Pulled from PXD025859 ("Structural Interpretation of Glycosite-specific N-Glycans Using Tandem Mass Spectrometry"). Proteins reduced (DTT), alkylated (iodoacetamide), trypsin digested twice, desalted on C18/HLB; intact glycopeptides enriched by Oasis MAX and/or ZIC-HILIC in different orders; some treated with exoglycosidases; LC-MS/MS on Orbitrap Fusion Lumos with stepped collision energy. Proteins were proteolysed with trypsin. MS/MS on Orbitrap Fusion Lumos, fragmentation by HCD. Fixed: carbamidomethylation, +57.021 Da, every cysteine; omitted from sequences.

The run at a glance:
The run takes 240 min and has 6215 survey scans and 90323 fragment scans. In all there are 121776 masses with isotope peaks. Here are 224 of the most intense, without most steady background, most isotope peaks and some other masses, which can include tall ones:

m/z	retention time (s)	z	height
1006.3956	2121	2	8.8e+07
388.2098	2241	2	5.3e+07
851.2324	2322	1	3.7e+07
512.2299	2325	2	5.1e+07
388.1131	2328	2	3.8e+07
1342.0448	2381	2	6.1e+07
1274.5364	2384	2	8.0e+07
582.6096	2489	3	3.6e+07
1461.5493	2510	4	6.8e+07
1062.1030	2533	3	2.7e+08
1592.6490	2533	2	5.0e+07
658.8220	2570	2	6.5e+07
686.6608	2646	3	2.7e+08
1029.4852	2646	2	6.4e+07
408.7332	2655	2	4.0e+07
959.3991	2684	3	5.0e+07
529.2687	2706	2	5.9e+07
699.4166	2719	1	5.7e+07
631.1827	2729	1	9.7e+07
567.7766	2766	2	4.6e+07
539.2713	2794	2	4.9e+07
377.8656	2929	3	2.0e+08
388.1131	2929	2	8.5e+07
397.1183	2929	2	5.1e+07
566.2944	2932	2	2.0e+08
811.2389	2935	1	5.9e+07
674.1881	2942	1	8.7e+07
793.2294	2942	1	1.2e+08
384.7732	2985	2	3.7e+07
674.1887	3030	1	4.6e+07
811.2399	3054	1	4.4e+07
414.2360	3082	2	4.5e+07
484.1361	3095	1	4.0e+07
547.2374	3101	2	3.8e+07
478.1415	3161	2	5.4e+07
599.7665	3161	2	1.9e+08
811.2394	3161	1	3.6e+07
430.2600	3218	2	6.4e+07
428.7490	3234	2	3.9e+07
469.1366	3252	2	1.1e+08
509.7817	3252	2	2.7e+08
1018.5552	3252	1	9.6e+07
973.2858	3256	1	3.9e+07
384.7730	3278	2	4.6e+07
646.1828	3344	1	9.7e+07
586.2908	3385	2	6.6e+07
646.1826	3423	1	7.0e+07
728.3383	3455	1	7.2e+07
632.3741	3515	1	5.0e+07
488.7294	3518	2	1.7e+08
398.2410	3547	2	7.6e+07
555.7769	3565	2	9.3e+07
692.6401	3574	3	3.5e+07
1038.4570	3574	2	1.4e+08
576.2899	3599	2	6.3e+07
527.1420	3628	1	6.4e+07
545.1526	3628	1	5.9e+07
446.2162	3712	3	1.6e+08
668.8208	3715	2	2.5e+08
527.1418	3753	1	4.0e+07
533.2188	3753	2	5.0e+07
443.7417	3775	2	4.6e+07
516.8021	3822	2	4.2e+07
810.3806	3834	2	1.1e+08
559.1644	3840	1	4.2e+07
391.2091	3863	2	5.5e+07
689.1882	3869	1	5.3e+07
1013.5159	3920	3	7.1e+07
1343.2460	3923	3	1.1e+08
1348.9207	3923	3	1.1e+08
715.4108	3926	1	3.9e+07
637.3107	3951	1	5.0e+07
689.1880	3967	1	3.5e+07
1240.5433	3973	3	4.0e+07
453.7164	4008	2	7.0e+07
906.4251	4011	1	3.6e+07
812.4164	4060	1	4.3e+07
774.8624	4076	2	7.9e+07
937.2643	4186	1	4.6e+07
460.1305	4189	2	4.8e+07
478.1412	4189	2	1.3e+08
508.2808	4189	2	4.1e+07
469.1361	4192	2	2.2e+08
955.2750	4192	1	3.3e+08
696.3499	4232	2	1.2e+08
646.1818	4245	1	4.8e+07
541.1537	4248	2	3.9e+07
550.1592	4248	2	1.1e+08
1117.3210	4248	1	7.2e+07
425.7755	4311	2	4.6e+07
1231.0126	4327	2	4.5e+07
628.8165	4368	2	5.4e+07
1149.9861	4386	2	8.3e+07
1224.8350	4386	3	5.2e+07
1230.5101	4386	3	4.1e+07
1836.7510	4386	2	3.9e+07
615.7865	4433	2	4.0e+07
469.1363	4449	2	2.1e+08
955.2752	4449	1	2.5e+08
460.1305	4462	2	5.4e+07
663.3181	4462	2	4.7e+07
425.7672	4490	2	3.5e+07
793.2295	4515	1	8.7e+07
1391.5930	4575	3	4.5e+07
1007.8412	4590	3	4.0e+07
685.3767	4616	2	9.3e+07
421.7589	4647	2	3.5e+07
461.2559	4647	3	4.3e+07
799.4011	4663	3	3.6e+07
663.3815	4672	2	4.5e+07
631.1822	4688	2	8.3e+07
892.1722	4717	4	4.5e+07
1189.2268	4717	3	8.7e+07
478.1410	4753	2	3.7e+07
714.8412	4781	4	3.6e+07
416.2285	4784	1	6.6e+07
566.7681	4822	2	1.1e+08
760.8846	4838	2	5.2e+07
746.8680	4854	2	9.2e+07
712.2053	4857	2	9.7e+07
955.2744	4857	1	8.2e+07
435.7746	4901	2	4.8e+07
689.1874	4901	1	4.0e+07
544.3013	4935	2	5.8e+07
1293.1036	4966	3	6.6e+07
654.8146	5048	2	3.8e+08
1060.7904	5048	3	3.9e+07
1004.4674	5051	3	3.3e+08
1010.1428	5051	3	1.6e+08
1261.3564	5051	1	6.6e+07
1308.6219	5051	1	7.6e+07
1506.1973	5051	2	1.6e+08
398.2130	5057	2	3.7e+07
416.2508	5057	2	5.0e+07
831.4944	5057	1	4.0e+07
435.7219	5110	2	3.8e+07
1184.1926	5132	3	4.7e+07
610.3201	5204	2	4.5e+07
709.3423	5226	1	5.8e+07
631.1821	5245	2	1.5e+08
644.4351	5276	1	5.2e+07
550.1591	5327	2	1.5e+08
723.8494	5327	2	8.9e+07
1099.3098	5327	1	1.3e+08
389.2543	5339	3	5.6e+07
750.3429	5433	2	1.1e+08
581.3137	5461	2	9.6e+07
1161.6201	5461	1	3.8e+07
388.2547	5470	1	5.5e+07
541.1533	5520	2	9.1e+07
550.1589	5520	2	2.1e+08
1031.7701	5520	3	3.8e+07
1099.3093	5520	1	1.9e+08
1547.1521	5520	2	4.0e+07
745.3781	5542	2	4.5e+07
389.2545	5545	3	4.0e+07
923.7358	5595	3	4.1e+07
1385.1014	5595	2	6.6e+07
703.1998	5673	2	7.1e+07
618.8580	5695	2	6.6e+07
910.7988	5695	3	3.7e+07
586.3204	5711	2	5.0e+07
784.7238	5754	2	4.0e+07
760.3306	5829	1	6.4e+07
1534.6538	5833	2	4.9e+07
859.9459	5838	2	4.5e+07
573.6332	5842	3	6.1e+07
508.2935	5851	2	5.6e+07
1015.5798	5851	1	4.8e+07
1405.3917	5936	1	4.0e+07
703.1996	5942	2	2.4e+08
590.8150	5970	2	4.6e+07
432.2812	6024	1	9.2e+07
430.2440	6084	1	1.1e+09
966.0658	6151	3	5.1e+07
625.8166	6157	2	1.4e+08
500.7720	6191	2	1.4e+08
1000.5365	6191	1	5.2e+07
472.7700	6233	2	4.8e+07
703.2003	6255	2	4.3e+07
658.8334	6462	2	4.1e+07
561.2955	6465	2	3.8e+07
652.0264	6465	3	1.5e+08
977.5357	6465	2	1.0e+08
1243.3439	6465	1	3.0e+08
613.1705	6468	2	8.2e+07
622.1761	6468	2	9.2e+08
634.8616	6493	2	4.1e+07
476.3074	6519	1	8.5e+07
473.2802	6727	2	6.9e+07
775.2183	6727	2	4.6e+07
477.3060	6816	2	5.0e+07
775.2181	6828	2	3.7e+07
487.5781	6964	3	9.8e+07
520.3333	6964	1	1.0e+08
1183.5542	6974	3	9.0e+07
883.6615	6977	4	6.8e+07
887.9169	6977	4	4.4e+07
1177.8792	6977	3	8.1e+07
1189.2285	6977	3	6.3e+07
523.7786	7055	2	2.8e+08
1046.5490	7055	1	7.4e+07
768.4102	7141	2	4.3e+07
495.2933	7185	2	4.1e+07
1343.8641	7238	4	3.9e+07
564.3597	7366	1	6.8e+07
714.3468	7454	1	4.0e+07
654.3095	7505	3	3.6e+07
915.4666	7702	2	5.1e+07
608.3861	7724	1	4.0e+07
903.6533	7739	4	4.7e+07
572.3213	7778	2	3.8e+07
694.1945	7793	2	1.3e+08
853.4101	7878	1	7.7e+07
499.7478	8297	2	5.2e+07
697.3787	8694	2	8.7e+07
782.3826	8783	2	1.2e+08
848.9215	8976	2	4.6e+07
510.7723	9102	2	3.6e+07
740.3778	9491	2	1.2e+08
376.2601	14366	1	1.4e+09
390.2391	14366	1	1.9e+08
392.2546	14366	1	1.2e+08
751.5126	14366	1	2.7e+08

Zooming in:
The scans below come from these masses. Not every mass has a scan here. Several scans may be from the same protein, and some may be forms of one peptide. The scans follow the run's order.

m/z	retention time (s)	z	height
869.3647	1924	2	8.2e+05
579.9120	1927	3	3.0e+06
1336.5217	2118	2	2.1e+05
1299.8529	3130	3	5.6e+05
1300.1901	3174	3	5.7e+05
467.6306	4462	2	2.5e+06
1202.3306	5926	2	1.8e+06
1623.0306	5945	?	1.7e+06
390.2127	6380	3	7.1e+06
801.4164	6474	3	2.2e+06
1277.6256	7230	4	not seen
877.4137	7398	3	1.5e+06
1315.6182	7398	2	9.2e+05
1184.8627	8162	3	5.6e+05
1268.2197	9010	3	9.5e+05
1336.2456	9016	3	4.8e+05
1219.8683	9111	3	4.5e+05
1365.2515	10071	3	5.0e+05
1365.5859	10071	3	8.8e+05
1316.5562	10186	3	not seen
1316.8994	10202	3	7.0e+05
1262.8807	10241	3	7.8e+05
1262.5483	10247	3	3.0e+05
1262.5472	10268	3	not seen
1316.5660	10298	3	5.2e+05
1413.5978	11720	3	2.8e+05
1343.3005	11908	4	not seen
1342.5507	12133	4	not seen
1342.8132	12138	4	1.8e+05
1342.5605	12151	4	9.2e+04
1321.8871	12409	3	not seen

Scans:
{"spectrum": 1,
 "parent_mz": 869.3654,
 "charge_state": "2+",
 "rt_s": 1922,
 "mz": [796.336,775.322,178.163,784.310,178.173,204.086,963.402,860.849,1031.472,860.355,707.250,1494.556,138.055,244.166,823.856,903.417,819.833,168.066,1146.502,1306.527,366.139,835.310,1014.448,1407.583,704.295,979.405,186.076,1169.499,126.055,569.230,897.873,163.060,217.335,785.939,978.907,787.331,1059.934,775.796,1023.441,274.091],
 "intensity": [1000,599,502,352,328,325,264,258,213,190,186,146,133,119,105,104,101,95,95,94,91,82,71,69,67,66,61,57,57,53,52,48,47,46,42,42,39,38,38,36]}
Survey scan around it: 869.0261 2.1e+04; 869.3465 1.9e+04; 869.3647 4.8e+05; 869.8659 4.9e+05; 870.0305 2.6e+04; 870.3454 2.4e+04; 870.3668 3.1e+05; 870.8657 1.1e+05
Peak identities:
- 244.17: y2
- 704.30: y11²⁺
- 707.25: b6
- 775.32: y6
- 775.80: y12-NH3²⁺
- 784.31: y12²⁺
- 819.83: y13²⁺
- 835.31: b7
- 860.36: precursor-H2O²⁺
- 860.85: precursor-NH3²⁺
- 903.42: y7
- 963.40: b8
- 1014.45: y8-NH3
- 1031.47: y8
- 1146.50: y9
- 1306.53: y10
- 1407.58: y11
- 1494.56: b12
ID: VACTCDQKPCNCPK
Conf.: confident, 99%
Other contenders: none close

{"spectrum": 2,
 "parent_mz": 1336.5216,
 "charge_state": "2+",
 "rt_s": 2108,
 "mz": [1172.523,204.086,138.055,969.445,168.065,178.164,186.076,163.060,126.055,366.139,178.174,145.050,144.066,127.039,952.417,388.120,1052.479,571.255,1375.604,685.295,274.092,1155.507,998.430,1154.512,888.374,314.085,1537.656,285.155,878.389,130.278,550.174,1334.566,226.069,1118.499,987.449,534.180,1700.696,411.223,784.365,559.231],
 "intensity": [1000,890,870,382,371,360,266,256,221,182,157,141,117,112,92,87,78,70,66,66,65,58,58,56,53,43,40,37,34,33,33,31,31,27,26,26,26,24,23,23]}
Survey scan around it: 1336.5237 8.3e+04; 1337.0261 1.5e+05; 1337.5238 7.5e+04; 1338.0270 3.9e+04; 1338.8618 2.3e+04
Peak identities:
- 138.06: ox HexNAc fragment
- 144.07: ox HexNAc fragment
- 168.07: ox HexNAc-2H2O
- 186.08: ox HexNAc-H2O
- 204.09: ox HexNAc
- 285.16: b3
- 366.14: ox HexHexNAc
- 411.22: y3
- 559.23: b5
- 571.26: y4
- 685.30: y5
- 784.37: y6
- 969.45: Y0
- 1172.52: Y1
- 1375.60: Y2
- 1537.66: Y3
ID: NAVN[Glycan:HexNAc2Hex8]CTYK
Conf.: fairly confident, 90%
Other contenders: none close

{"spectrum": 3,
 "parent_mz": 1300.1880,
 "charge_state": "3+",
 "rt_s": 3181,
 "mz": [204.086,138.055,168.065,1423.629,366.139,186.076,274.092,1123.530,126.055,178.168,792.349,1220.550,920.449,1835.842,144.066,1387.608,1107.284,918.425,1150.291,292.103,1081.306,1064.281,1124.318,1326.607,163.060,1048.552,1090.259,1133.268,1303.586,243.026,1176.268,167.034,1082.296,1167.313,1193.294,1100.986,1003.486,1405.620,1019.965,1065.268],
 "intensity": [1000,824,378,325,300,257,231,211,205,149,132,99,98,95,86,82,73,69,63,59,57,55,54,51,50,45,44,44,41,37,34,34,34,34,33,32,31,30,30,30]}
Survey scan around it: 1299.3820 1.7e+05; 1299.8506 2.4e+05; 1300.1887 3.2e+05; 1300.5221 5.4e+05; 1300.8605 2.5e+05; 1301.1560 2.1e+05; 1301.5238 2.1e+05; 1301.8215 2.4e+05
Peak identities: no ion series assigned
ID: unidentified

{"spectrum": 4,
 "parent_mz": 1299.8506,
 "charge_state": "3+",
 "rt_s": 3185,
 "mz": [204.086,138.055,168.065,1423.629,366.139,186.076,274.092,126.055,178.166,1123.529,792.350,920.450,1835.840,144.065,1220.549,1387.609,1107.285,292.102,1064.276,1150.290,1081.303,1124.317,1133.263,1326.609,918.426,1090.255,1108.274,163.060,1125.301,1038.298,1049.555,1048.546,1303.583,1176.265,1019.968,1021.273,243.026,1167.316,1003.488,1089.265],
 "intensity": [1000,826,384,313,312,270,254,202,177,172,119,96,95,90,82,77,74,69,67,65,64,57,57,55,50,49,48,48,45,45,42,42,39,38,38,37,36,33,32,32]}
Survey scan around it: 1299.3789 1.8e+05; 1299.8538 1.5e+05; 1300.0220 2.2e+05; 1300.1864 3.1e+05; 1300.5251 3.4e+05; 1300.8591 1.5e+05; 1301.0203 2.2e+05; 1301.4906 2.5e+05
Peak identities: no ion series assigned
ID: unassigned

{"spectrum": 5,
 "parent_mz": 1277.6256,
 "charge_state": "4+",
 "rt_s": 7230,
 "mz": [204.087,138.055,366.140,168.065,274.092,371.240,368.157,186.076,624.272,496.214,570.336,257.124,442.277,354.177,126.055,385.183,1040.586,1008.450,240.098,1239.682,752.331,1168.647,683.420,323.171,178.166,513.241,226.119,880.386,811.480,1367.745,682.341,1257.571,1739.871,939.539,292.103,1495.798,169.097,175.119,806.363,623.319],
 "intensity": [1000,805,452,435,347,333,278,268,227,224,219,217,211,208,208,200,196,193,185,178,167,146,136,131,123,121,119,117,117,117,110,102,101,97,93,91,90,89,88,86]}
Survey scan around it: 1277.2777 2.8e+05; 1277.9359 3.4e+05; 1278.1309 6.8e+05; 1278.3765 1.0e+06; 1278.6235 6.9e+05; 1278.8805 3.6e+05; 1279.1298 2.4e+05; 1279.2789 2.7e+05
Peak identities: no ion series assigned
ID: no peptide assigned

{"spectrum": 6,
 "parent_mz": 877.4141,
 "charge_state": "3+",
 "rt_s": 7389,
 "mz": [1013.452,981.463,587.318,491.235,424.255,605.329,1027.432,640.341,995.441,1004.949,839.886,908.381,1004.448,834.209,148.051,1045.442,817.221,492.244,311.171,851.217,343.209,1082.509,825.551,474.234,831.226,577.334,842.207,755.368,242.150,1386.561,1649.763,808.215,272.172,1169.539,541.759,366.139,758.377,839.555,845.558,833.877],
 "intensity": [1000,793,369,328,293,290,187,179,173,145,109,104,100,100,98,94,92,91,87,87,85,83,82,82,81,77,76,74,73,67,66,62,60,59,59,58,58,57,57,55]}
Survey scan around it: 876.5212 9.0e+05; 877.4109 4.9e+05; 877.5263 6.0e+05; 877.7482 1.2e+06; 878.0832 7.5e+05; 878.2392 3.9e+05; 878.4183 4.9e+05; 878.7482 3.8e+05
Peak identities:
- 242.15: b3
- 272.17: y2
- 343.21: y3
- 474.23: b5-H2O
- 491.24: y9²⁺
- 492.24: b5
- 541.76: y10²⁺
- 577.33: a6
- 587.32: b6-H2O
- 605.33: b6
- 640.34: y6
- 755.37: y7
- 908.38: y19²⁺
- 981.46: y9
- 1004.45: y21-H2O²⁺
- 1004.95: y21-NH3²⁺
- 1013.45: y21²⁺
- 1082.51: y10
- 1169.54: y11
- 1649.76: b18
ID: GAIYSIPISEDGGGGSSTPEDPAEAPR
Conf.: fairly confident, 90%
Other contenders: none close

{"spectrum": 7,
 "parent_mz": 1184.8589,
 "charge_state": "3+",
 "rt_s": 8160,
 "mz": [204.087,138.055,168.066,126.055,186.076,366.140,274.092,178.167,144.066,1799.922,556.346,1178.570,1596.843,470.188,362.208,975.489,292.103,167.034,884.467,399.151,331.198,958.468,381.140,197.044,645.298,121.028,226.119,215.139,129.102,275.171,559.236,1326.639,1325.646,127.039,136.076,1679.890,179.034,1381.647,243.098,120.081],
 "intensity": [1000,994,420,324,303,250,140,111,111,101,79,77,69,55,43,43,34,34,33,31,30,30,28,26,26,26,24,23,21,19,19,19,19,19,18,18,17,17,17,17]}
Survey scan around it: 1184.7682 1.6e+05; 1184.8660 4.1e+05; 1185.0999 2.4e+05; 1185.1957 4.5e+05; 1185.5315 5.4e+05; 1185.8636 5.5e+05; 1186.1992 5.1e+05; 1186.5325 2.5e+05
Peak identities:
- 120.08: immonium F
- 129.10: y1-H2O
- 138.06: ox HexNAc fragment
- 144.07: ox HexNAc fragment
- 168.07: ox HexNAc-2H2O
- 186.08: ox HexNAc-H2O
- 204.09: ox HexNAc
- 215.14: b2
- 331.20: y3
- 362.21: b3
- 366.14: ox HexHexNAc
- 645.30: PNQTGF internal
- 958.47: y9-NH3
- 975.49: y9
- 1596.84: Y0
- 1799.92: Y1
ID: TLFLFPNQTGFPSK with an N-glycan of about 1956 Da, composition not settled
Conf.: fairly confident, 90%
Other contenders: none close

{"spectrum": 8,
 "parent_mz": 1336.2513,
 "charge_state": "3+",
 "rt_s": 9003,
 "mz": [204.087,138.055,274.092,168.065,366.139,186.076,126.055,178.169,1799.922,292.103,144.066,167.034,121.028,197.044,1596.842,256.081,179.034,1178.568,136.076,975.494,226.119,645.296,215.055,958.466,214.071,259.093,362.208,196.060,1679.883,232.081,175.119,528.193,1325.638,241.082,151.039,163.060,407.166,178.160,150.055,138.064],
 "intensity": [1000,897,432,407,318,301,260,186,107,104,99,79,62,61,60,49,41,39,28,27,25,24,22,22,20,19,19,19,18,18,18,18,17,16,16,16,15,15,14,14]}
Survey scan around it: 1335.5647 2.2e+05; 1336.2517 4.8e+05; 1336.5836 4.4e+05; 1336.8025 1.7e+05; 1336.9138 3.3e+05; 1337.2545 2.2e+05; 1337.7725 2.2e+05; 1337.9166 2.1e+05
Peak identities: no ion series assigned
ID: unknown

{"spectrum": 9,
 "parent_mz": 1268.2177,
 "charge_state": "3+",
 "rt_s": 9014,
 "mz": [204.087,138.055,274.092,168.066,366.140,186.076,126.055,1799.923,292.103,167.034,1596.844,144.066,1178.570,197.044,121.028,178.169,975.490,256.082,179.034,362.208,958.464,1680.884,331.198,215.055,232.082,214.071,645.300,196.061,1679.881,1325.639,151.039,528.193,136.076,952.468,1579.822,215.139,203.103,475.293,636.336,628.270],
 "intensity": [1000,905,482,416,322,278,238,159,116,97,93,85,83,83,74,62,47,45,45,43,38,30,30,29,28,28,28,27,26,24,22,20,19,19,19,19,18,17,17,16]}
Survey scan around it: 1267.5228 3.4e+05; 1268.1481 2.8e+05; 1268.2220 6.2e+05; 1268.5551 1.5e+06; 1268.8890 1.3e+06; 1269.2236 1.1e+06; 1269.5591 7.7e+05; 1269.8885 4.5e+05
Peak identities:
- 138.06: ox HexNAc fragment
- 144.07: ox HexNAc fragment
- 168.07: ox HexNAc-2H2O
- 186.08: ox HexNAc-H2O
- 204.09: ox HexNAc
- 215.14: b2
- 274.09: ox NeuAc-H2O
- 292.10: ox NeuAc
- 331.20: y3
- 362.21: b3
- 366.14: ox HexHexNAc
- 475.29: b4
- 528.19: ox Hex2HexNAc
- 636.34: y6
- 645.30: PNQTGF internal
- 958.46: y9-NH3
- 975.49: y9
- 1596.84: Y0
- 1799.92: Y1
ID: TLFLFPNQTGFPSK carrying about 2206 Da of N-glycan of unsettled composition
Conf.: fairly confident, 90%
Other contenders: none close

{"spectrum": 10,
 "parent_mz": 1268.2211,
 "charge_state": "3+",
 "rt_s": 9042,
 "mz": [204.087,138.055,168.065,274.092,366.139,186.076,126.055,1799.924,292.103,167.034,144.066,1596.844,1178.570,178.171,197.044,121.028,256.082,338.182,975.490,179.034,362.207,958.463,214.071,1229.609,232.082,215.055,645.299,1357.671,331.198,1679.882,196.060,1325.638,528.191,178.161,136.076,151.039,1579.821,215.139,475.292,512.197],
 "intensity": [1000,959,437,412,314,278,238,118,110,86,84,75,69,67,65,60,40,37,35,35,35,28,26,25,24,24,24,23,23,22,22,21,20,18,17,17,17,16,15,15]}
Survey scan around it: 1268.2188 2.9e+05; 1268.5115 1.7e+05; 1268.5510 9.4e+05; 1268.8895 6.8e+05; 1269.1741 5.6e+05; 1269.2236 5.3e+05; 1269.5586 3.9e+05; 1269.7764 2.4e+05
Peak identities:
- 138.06: ox HexNAc fragment
- 144.07: ox HexNAc fragment
- 168.07: ox HexNAc-2H2O
- 186.08: ox HexNAc-H2O
- 204.09: ox HexNAc
- 215.14: b2
- 274.09: ox NeuAc-H2O
- 292.10: ox NeuAc
- 331.20: y3
- 362.21: b3
- 366.14: ox HexHexNAc
- 475.29: b4
- 512.20: ox HexHexNAcFuc
- 528.19: ox Hex2HexNAc
- 645.30: PNQTGF internal
- 958.46: y9-NH3
- 975.49: y9
- 1596.84: Y0
- 1799.92: Y1
ID: TLFLFPNQTGFPSK, glycosylated (about 2206 Da of glycan, composition uncertain)
Conf.: fairly confident, 90%
Other contenders: none close

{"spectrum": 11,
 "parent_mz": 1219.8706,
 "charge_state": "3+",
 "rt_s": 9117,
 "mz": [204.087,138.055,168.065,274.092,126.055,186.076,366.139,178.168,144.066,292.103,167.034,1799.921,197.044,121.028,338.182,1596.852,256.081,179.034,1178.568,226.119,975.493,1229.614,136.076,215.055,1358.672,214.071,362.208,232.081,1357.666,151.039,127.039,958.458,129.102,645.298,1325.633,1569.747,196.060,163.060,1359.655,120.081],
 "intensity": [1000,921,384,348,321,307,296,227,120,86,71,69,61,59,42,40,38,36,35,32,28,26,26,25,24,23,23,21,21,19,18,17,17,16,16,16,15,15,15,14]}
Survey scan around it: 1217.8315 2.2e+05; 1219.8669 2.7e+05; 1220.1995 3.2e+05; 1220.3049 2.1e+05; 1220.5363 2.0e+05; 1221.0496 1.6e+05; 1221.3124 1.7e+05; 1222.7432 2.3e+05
Peak identities: no ion series assigned
ID: not identified

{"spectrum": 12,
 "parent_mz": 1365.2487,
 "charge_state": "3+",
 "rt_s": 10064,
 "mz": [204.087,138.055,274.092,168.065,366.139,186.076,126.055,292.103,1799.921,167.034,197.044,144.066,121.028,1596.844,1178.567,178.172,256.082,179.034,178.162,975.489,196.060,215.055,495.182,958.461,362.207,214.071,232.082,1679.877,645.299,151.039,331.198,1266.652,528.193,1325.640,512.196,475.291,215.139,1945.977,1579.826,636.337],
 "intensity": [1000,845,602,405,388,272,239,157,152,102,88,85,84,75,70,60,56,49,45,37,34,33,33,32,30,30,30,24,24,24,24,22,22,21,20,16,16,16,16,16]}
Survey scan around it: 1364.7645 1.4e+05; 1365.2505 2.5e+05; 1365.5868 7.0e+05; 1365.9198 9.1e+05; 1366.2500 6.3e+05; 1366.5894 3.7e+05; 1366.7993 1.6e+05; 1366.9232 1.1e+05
Peak identities:
- 138.06: ox HexNAc fragment
- 144.07: ox HexNAc fragment
- 168.07: ox HexNAc-2H2O
- 186.08: ox HexNAc-H2O
- 204.09: ox HexNAc
- 215.14: b2
- 331.20: y3
- 362.21: b3
- 366.14: ox HexHexNAc
- 475.29: b4
- 512.20: ox HexHexNAcFuc
- 528.19: ox Hex2HexNAc
- 636.34: y6
- 645.30: PNQTGF internal
- 958.46: y9-NH3
- 975.49: y9
- 1266.65: b11
- 1596.84: Y0
- 1799.92: Y1
- 1945.98: Y1+Fuc
ID: TLFLFPNQTGFPSK plus an N-glycan near 2497 Da; its composition is open
Conf.: fairly confident, 90%
Other contenders: none close

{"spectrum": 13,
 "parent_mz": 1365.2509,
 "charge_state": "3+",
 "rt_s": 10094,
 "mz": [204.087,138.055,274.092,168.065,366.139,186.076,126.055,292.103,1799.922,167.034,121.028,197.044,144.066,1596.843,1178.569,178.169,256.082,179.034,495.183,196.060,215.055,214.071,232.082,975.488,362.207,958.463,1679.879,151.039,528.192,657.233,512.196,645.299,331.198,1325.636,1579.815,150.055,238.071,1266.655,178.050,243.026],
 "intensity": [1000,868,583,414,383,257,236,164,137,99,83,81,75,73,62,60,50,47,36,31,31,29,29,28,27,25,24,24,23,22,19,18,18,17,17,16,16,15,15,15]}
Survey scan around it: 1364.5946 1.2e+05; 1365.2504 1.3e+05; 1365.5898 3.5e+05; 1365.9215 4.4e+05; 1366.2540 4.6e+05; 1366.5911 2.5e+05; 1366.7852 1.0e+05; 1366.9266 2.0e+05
Peak identities:
- 138.06: ox HexNAc fragment
- 144.07: ox HexNAc fragment
- 168.07: ox HexNAc-2H2O
- 186.08: ox HexNAc-H2O
- 204.09: ox HexNAc
- 331.20: y3
- 362.21: b3
- 366.14: ox HexHexNAc
- 512.20: ox HexHexNAcFuc
- 528.19: ox Hex2HexNAc
- 645.30: PNQTGF internal
- 958.46: y9-NH3
- 975.49: y9
- 1266.66: b11
- 1596.84: Y0
- 1799.92: Y1
ID: TLFLFPNQTGFPSK plus an N-glycan near 2497 Da; its composition is open
Conf.: fairly confident, 90%
Other contenders: none close

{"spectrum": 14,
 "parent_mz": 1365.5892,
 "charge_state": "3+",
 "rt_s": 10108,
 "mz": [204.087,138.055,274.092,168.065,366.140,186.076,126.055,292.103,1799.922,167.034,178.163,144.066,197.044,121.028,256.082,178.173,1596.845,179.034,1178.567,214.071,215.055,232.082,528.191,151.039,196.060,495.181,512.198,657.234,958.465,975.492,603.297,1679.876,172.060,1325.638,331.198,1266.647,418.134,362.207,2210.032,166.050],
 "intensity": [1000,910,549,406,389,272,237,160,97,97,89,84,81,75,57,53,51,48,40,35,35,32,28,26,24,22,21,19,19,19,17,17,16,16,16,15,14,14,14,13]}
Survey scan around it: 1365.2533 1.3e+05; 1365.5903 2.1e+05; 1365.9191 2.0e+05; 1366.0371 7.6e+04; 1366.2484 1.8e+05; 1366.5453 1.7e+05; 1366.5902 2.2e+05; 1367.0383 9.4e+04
Peak identities:
- 138.06: ox HexNAc fragment
- 144.07: ox HexNAc fragment
- 168.07: ox HexNAc-2H2O
- 186.08: ox HexNAc-H2O
- 204.09: ox HexNAc
- 274.09: ox NeuAc-H2O
- 292.10: ox NeuAc
- 331.20: y3
- 362.21: b3
- 366.14: ox HexHexNAc
- 512.20: ox HexHexNAcFuc
- 528.19: ox Hex2HexNAc
- 657.23: ox HexHexNAcNeuAc
- 958.47: y9-NH3
- 975.49: y9
- 1266.65: b11
- 1596.85: Y0
- 1799.92: Y1
ID: TLFLFPNQTGFPSK plus an N-glycan near 2497 Da; its composition is open, taking the precursor as the M+1 isotope peak
Conf.: fairly confident, 90%
Other contenders: none close

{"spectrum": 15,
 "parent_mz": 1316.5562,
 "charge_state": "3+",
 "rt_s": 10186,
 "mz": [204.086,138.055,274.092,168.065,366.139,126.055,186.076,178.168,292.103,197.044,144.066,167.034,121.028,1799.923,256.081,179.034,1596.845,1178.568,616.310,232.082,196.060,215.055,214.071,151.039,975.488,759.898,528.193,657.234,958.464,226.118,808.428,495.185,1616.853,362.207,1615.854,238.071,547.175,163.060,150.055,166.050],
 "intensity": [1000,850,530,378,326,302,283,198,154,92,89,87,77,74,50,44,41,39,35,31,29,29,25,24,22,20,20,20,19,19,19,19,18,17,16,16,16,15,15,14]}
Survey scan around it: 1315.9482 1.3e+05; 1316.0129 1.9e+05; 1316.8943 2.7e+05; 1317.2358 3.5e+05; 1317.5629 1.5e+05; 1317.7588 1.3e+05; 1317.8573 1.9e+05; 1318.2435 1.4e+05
Peak identities: no ion series assigned
ID: none found

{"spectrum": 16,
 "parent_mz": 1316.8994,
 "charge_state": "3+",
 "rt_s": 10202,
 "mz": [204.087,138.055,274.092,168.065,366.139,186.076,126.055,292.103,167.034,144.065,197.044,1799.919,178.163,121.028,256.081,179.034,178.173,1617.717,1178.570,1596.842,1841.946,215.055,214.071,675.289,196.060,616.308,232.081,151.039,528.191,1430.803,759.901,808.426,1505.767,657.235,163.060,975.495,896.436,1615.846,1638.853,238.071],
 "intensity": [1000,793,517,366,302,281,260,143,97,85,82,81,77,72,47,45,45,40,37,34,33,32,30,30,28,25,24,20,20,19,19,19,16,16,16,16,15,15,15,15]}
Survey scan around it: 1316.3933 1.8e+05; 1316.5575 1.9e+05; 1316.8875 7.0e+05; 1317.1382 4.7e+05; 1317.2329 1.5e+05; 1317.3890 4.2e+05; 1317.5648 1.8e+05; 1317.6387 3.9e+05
Peak identities: no ion series assigned
ID: unknown

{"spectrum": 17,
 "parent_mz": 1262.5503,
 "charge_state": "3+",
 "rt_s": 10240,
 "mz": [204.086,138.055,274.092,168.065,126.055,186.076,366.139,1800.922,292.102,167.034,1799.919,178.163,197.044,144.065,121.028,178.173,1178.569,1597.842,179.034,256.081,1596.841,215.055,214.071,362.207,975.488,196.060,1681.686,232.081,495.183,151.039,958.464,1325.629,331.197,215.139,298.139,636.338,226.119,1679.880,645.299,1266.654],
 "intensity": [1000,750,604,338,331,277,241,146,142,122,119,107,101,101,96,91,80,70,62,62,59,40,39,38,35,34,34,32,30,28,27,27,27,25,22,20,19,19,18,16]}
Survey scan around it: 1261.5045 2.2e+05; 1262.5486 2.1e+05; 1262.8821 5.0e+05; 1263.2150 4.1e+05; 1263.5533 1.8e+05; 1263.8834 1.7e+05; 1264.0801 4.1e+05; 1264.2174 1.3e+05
Peak identities:
- 138.06: ox HexNAc fragment
- 144.07: ox HexNAc fragment
- 168.07: ox HexNAc-2H2O
- 186.08: ox HexNAc-H2O
- 204.09: ox HexNAc
- 215.14: b2
- 274.09: ox NeuAc-H2O
- 292.10: ox NeuAc
- 331.20: y3
- 362.21: b3
- 366.14: ox HexHexNAc
- 636.34: y6
- 645.30: PNQTGF internal
- 958.46: y9-NH3
- 975.49: y9
- 1266.65: b11
- 1596.84: Y0
- 1597.84: Y0 iso1
- 1799.92: Y1
- 1800.92: Y1 iso1
ID: TLFLFPN[Glycan:HexNAc4Hex4Fuc1NeuAc2]QTGFPSK
Conf.: fairly confident, 90%
Other contenders: none close

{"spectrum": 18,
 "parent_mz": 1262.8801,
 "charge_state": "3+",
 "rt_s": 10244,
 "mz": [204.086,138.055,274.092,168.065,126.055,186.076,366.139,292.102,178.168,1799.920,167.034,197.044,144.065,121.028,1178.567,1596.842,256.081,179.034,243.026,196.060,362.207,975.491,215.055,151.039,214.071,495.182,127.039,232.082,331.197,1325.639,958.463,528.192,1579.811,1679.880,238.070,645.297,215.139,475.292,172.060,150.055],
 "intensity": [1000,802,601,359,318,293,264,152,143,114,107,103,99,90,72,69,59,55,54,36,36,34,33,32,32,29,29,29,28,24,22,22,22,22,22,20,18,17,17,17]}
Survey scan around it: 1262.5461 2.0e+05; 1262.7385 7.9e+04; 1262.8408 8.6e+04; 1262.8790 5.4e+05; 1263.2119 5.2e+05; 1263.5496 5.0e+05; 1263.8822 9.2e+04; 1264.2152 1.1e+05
Peak identities:
- 138.06: ox HexNAc fragment
- 144.07: ox HexNAc fragment
- 168.07: ox HexNAc-2H2O
- 186.08: ox HexNAc-H2O
- 204.09: ox HexNAc
- 215.14: b2
- 274.09: ox NeuAc-H2O
- 292.10: ox NeuAc
- 331.20: y3
- 362.21: b3
- 366.14: ox HexHexNAc
- 475.29: b4
- 528.19: ox Hex2HexNAc
- 645.30: PNQTGF internal
- 958.46: y9-NH3
- 975.49: y9
- 1596.84: Y0
- 1799.92: Y1
ID: TLFLFPNQTGFPSK, glycosylated (about 2190 Da of glycan, composition uncertain)
Conf.: fairly confident, 90%
Other contenders: none close

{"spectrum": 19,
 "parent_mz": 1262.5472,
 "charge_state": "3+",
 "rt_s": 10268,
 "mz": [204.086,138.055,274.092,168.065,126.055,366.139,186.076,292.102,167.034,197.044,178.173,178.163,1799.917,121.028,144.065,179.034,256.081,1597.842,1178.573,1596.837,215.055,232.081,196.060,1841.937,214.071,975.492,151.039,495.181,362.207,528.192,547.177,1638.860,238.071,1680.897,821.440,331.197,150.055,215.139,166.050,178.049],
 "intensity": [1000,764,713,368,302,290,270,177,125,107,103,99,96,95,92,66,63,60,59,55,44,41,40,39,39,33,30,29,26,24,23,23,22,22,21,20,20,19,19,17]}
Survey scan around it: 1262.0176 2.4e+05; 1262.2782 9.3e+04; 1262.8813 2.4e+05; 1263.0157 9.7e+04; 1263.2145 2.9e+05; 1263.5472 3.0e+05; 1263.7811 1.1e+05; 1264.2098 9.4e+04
Peak identities:
- 138.06: ox HexNAc fragment
- 144.07: ox HexNAc fragment
- 168.07: ox HexNAc-2H2O
- 186.08: ox HexNAc-H2O
- 204.09: ox HexNAc
- 215.14: b2
- 274.09: ox NeuAc-H2O
- 292.10: ox NeuAc
- 331.20: y3
- 362.21: b3
- 366.14: ox HexHexNAc
- 528.19: ox Hex2HexNAc
- 975.49: y9
- 1596.84: Y0
- 1597.84: Y0 iso1
- 1799.92: Y1
ID: TLFLFPNQTGFPSK with an N-glycan of about 2189 Da, composition not settled
Conf.: fairly confident, 90%
Other contenders: none close

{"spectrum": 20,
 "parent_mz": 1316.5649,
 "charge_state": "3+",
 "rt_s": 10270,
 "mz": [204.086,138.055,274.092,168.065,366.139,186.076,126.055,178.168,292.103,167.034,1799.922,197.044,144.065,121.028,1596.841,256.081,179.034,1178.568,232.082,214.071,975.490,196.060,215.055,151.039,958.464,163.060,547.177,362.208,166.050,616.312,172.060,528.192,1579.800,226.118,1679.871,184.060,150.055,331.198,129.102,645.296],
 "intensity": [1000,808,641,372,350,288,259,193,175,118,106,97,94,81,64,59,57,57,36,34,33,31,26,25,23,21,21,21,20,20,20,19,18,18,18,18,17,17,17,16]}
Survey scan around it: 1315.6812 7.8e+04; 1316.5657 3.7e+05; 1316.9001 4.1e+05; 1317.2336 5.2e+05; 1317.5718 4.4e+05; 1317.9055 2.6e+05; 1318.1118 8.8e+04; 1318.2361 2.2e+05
Peak identities:
- 129.10: y1-H2O
- 138.06: ox HexNAc fragment
- 144.07: ox HexNAc fragment
- 168.07: ox HexNAc-2H2O
- 186.08: ox HexNAc-H2O
- 204.09: ox HexNAc
- 274.09: ox NeuAc-H2O
- 292.10: ox NeuAc
- 331.20: y3
- 362.21: b3
- 366.14: ox HexHexNAc
- 528.19: ox Hex2HexNAc
- 645.30: PNQTGF internal
- 958.46: y9-NH3
- 975.49: y9
- 1596.84: Y0
- 1799.92: Y1
ID: TLFLFPNQTGFPSK with an N-glycan of about 2351 Da, composition not settled
Conf.: fairly confident, 90%
Other contenders: none close

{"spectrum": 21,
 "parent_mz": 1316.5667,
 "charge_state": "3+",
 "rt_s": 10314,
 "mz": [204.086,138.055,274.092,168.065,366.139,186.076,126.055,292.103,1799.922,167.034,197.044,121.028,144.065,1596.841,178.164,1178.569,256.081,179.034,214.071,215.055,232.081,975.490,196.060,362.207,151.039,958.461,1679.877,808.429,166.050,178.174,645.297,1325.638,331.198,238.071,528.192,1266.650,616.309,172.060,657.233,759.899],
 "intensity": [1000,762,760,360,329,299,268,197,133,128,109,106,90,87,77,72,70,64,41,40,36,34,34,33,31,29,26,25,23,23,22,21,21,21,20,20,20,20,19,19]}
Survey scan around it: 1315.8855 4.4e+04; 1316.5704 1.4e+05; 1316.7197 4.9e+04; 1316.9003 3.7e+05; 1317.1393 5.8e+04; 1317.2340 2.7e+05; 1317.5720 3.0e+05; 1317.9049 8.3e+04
Peak identities:
- 138.06: ox HexNAc fragment
- 144.07: ox HexNAc fragment
- 168.07: ox HexNAc-2H2O
- 186.08: ox HexNAc-H2O
- 204.09: ox HexNAc
- 274.09: ox NeuAc-H2O
- 292.10: ox NeuAc
- 331.20: y3
- 362.21: b3
- 366.14: ox HexHexNAc
- 528.19: ox Hex2HexNAc
- 645.30: PNQTGF internal
- 657.23: ox HexHexNAcNeuAc
- 958.46: y9-NH3
- 975.49: y9
- 1266.65: b11
- 1596.84: Y0
- 1799.92: Y1
ID: TLFLFPN[Glycan:HexNAc4Hex5Fuc1NeuAc2]QTGFPSK
Conf.: fairly confident, 90%
Other contenders: none close

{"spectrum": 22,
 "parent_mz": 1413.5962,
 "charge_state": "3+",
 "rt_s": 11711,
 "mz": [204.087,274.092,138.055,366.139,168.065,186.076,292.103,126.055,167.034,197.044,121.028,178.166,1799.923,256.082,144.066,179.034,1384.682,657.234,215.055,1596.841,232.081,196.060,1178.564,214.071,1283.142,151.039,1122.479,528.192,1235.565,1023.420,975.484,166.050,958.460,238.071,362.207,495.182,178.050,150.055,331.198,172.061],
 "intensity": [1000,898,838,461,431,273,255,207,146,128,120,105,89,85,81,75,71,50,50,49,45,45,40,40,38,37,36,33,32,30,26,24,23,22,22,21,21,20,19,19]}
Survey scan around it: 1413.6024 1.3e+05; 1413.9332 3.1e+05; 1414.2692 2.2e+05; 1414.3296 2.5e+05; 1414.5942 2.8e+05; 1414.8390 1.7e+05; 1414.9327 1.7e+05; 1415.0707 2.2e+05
Peak identities:
- 138.06: ox HexNAc fragment
- 144.07: ox HexNAc fragment
- 168.07: ox HexNAc-2H2O
- 186.08: ox HexNAc-H2O
- 204.09: ox HexNAc
- 274.09: ox NeuAc-H2O
- 292.10: ox NeuAc
- 331.20: y3
- 362.21: b3
- 366.14: ox HexHexNAc
- 528.19: ox Hex2HexNAc
- 657.23: ox HexHexNAcNeuAc
- 958.46: y9-NH3
- 975.48: y9
- 1596.84: Y0
- 1799.92: Y1
ID: TLFLFPN[Glycan:HexNAc4Hex5Fuc1NeuAc3]QTGFPSK
Conf.: fairly confident, 90%
Other contenders: none close

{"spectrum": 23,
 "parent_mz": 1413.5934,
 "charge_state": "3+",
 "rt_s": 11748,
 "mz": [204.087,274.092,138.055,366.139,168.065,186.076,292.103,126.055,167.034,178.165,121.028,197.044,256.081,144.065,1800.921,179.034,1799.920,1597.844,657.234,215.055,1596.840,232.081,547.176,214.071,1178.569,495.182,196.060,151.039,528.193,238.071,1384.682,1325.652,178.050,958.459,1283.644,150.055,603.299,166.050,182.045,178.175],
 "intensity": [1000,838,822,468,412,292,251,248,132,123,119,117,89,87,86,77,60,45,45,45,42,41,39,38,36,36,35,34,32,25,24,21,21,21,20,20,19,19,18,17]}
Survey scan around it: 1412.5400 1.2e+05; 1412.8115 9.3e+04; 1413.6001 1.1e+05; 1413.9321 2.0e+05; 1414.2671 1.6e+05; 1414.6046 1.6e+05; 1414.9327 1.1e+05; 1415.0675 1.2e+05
Peak identities: no ion series assigned
ID: no confident match

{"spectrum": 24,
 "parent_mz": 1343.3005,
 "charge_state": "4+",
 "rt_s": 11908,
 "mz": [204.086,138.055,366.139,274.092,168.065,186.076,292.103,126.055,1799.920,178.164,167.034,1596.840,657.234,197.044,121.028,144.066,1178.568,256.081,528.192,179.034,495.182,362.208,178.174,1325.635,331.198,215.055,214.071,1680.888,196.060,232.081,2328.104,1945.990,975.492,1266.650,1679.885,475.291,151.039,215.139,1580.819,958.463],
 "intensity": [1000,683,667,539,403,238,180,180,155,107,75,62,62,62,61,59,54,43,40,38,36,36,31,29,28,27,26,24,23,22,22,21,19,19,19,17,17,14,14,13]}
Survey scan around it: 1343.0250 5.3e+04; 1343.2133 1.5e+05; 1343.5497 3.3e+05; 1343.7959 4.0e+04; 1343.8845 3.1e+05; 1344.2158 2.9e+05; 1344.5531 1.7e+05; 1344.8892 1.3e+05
Peak identities:
- 138.06: ox HexNAc fragment
- 144.07: ox HexNAc fragment
- 168.07: ox HexNAc-2H2O
- 186.08: ox HexNAc-H2O
- 204.09: ox HexNAc
- 215.14: b2
- 274.09: ox NeuAc-H2O
- 292.10: ox NeuAc
- 331.20: y3
- 362.21: b3
- 366.14: ox HexHexNAc
- 475.29: b4
- 528.19: ox Hex2HexNAc
- 657.23: ox HexHexNAcNeuAc
- 958.46: y9-NH3
- 975.49: y9
- 1266.65: b11
- 1596.84: Y0
- 1799.92: Y1
- 1945.99: Y1+Fuc
ID: TLFLFPNQTGFPSK carrying about 3771 Da of N-glycan of unsettled composition, taking the precursor as the M+2 isotope peak
Conf.: fairly confident, 90%
Other contenders: none close

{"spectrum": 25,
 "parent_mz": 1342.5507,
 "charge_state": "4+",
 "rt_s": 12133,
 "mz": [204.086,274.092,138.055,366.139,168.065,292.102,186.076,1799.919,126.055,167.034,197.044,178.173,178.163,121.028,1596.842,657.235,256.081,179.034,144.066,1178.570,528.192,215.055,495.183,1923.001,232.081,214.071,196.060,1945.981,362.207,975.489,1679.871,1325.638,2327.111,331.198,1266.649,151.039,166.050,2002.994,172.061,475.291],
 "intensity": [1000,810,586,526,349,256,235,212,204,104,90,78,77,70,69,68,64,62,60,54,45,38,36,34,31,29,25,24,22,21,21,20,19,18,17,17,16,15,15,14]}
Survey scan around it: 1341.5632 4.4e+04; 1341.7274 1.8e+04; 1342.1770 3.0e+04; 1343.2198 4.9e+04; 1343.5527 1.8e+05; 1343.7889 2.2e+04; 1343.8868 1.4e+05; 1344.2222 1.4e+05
Peak identities:
- 138.06: ox HexNAc fragment
- 144.07: ox HexNAc fragment
- 168.07: ox HexNAc-2H2O
- 186.08: ox HexNAc-H2O
- 204.09: ox HexNAc
- 274.09: ox NeuAc-H2O
- 292.10: ox NeuAc
- 331.20: y3
- 362.21: b3
- 366.14: ox HexHexNAc
- 475.29: b4
- 528.19: ox Hex2HexNAc
- 657.24: ox HexHexNAcNeuAc
- 975.49: y9
- 1266.65: b11
- 1596.84: Y0
- 1799.92: Y1
- 1945.98: Y1+Fuc
- 2002.99: Y2
- 2327.11: Y4
ID: TLFLFPNQTGFPSK with an N-glycan of about 3770 Da, composition not settled
Conf.: fairly confident, 90%
Other contenders: none close

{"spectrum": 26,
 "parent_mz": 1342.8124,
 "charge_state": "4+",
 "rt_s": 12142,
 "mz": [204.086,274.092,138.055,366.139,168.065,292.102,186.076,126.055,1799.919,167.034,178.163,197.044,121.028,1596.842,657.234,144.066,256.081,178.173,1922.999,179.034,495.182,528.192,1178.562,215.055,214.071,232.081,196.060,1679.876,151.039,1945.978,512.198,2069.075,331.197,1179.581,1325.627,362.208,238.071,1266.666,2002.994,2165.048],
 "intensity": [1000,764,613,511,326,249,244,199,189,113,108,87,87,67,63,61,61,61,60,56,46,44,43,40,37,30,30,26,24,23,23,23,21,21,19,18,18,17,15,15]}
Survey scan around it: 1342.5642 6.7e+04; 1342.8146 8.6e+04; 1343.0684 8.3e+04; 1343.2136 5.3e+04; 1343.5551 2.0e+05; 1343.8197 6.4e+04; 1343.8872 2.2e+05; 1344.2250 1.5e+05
Peak identities: no ion series assigned
ID: no peptide assigned

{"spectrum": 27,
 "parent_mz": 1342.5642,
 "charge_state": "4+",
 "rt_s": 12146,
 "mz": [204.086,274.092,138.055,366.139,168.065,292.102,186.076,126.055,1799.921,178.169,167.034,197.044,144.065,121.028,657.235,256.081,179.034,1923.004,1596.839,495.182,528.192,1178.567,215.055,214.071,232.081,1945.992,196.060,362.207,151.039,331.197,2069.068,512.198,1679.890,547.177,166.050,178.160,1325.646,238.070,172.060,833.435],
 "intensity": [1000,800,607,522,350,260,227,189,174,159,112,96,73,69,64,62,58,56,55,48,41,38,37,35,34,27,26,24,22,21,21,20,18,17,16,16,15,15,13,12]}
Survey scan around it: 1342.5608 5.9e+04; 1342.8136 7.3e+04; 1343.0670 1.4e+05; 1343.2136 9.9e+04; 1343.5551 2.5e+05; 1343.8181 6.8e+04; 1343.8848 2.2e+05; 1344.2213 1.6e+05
Peak identities: no ion series assigned
ID: unknown

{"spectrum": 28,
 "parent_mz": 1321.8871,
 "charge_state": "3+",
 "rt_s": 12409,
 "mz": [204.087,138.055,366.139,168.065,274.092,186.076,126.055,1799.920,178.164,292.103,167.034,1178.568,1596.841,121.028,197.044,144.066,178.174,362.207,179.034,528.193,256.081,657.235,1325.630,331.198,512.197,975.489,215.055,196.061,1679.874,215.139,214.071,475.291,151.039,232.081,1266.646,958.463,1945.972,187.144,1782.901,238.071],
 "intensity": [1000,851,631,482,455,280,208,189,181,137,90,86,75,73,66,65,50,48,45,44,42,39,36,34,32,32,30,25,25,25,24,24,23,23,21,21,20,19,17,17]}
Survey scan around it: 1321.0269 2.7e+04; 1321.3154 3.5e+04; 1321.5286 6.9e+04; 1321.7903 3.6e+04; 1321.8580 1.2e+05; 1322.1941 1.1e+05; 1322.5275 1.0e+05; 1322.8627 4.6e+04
Peak identities:
- 138.06: ox HexNAc fragment
- 144.07: ox HexNAc fragment
- 168.07: ox HexNAc-2H2O
- 186.08: ox HexNAc-H2O
- 187.14: a2
- 204.09: ox HexNAc
- 215.14: b2
- 274.09: ox NeuAc-H2O
- 292.10: ox NeuAc
- 331.20: y3
- 362.21: b3
- 366.14: ox HexHexNAc
- 475.29: b4
- 528.19: ox Hex2HexNAc
- 657.24: ox HexHexNAcNeuAc
- 958.46: y9-NH3
- 975.49: y9
- 1266.65: b11
- 1596.84: Y0
- 1799.92: Y1
ID: TLFLFPNQTGFPSK carrying about 2367 Da of N-glycan of unsettled composition
Conf.: fairly confident, 90%
Other contenders: none close

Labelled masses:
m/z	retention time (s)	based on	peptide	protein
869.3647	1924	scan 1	VACTCDQKPCNCPK	Gad2
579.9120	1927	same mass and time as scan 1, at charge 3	VACTCDQKPCNCPK	Gad2
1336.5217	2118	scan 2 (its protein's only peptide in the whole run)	NAVN[Glycan:HexNAc2Hex8]CTYK	Itgb3 (rests on one peptide)
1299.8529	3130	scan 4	unknown	-
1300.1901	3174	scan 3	unknown	-
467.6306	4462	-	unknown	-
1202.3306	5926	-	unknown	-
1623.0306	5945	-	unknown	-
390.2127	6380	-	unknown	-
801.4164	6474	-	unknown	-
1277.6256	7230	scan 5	unknown	-
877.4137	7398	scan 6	GAIYSIPISEDGGGGSSTPEDPAEAPR	Bcan
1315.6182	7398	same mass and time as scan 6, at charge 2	GAIYSIPISEDGGGGSSTPEDPAEAPR	Bcan
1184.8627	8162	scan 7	TLFLFPNQTGFPSK with an N-glycan of about 1956 Da, composition not settled	Bcan
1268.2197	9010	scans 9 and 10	TLFLFPNQTGFPSK carrying about 2206 Da of N-glycan of unsettled composition	Bcan
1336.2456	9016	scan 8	unknown	-
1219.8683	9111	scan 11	unknown	-
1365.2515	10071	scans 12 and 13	TLFLFPNQTGFPSK with an N-glycan of about 2497 Da, composition not settled	Bcan
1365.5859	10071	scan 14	TLFLFPNQTGFPSK with an N-glycan of about 2497 Da, composition not settled, taking the precursor as the M+1 isotope peak	Bcan
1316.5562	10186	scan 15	unknown	-
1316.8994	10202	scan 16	unknown	-
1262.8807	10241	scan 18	TLFLFPNQTGFPSK with an N-glycan of about 2190 Da, composition not settled	Bcan
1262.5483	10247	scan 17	TLFLFPN[Glycan:HexNAc4Hex4Fuc1NeuAc2]QTGFPSK	Bcan
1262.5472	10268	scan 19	TLFLFPNQTGFPSK carrying about 2189 Da of N-glycan of unsettled composition	Bcan
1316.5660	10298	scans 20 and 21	TLFLFPNQTGFPSK, glycosylated (about 2351 Da of glycan, composition uncertain)	Bcan
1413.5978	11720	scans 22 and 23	TLFLFPN[Glycan:HexNAc4Hex5Fuc1NeuAc3]QTGFPSK	Bcan
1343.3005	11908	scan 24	TLFLFPNQTGFPSK with an N-glycan of about 3771 Da, composition not settled, taking the precursor as the M+2 isotope peak	Bcan
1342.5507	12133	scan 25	TLFLFPNQTGFPSK with an N-glycan of about 3770 Da, composition not settled	Bcan
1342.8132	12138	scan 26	unknown	-
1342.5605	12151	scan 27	unknown	-
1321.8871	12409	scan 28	TLFLFPNQTGFPSK with an N-glycan of about 2367 Da, composition not settled	Bcan

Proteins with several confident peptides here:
- Scans 6, 7, 9, 10, 12, 13, 14, 17, 18, 19, 20, 21, 22, 24, 25 and 28: 2 peptides of Brevican core protein (Bcan, Q61361). These scans cover residues 330-343 and 398-424 of its 883 residues.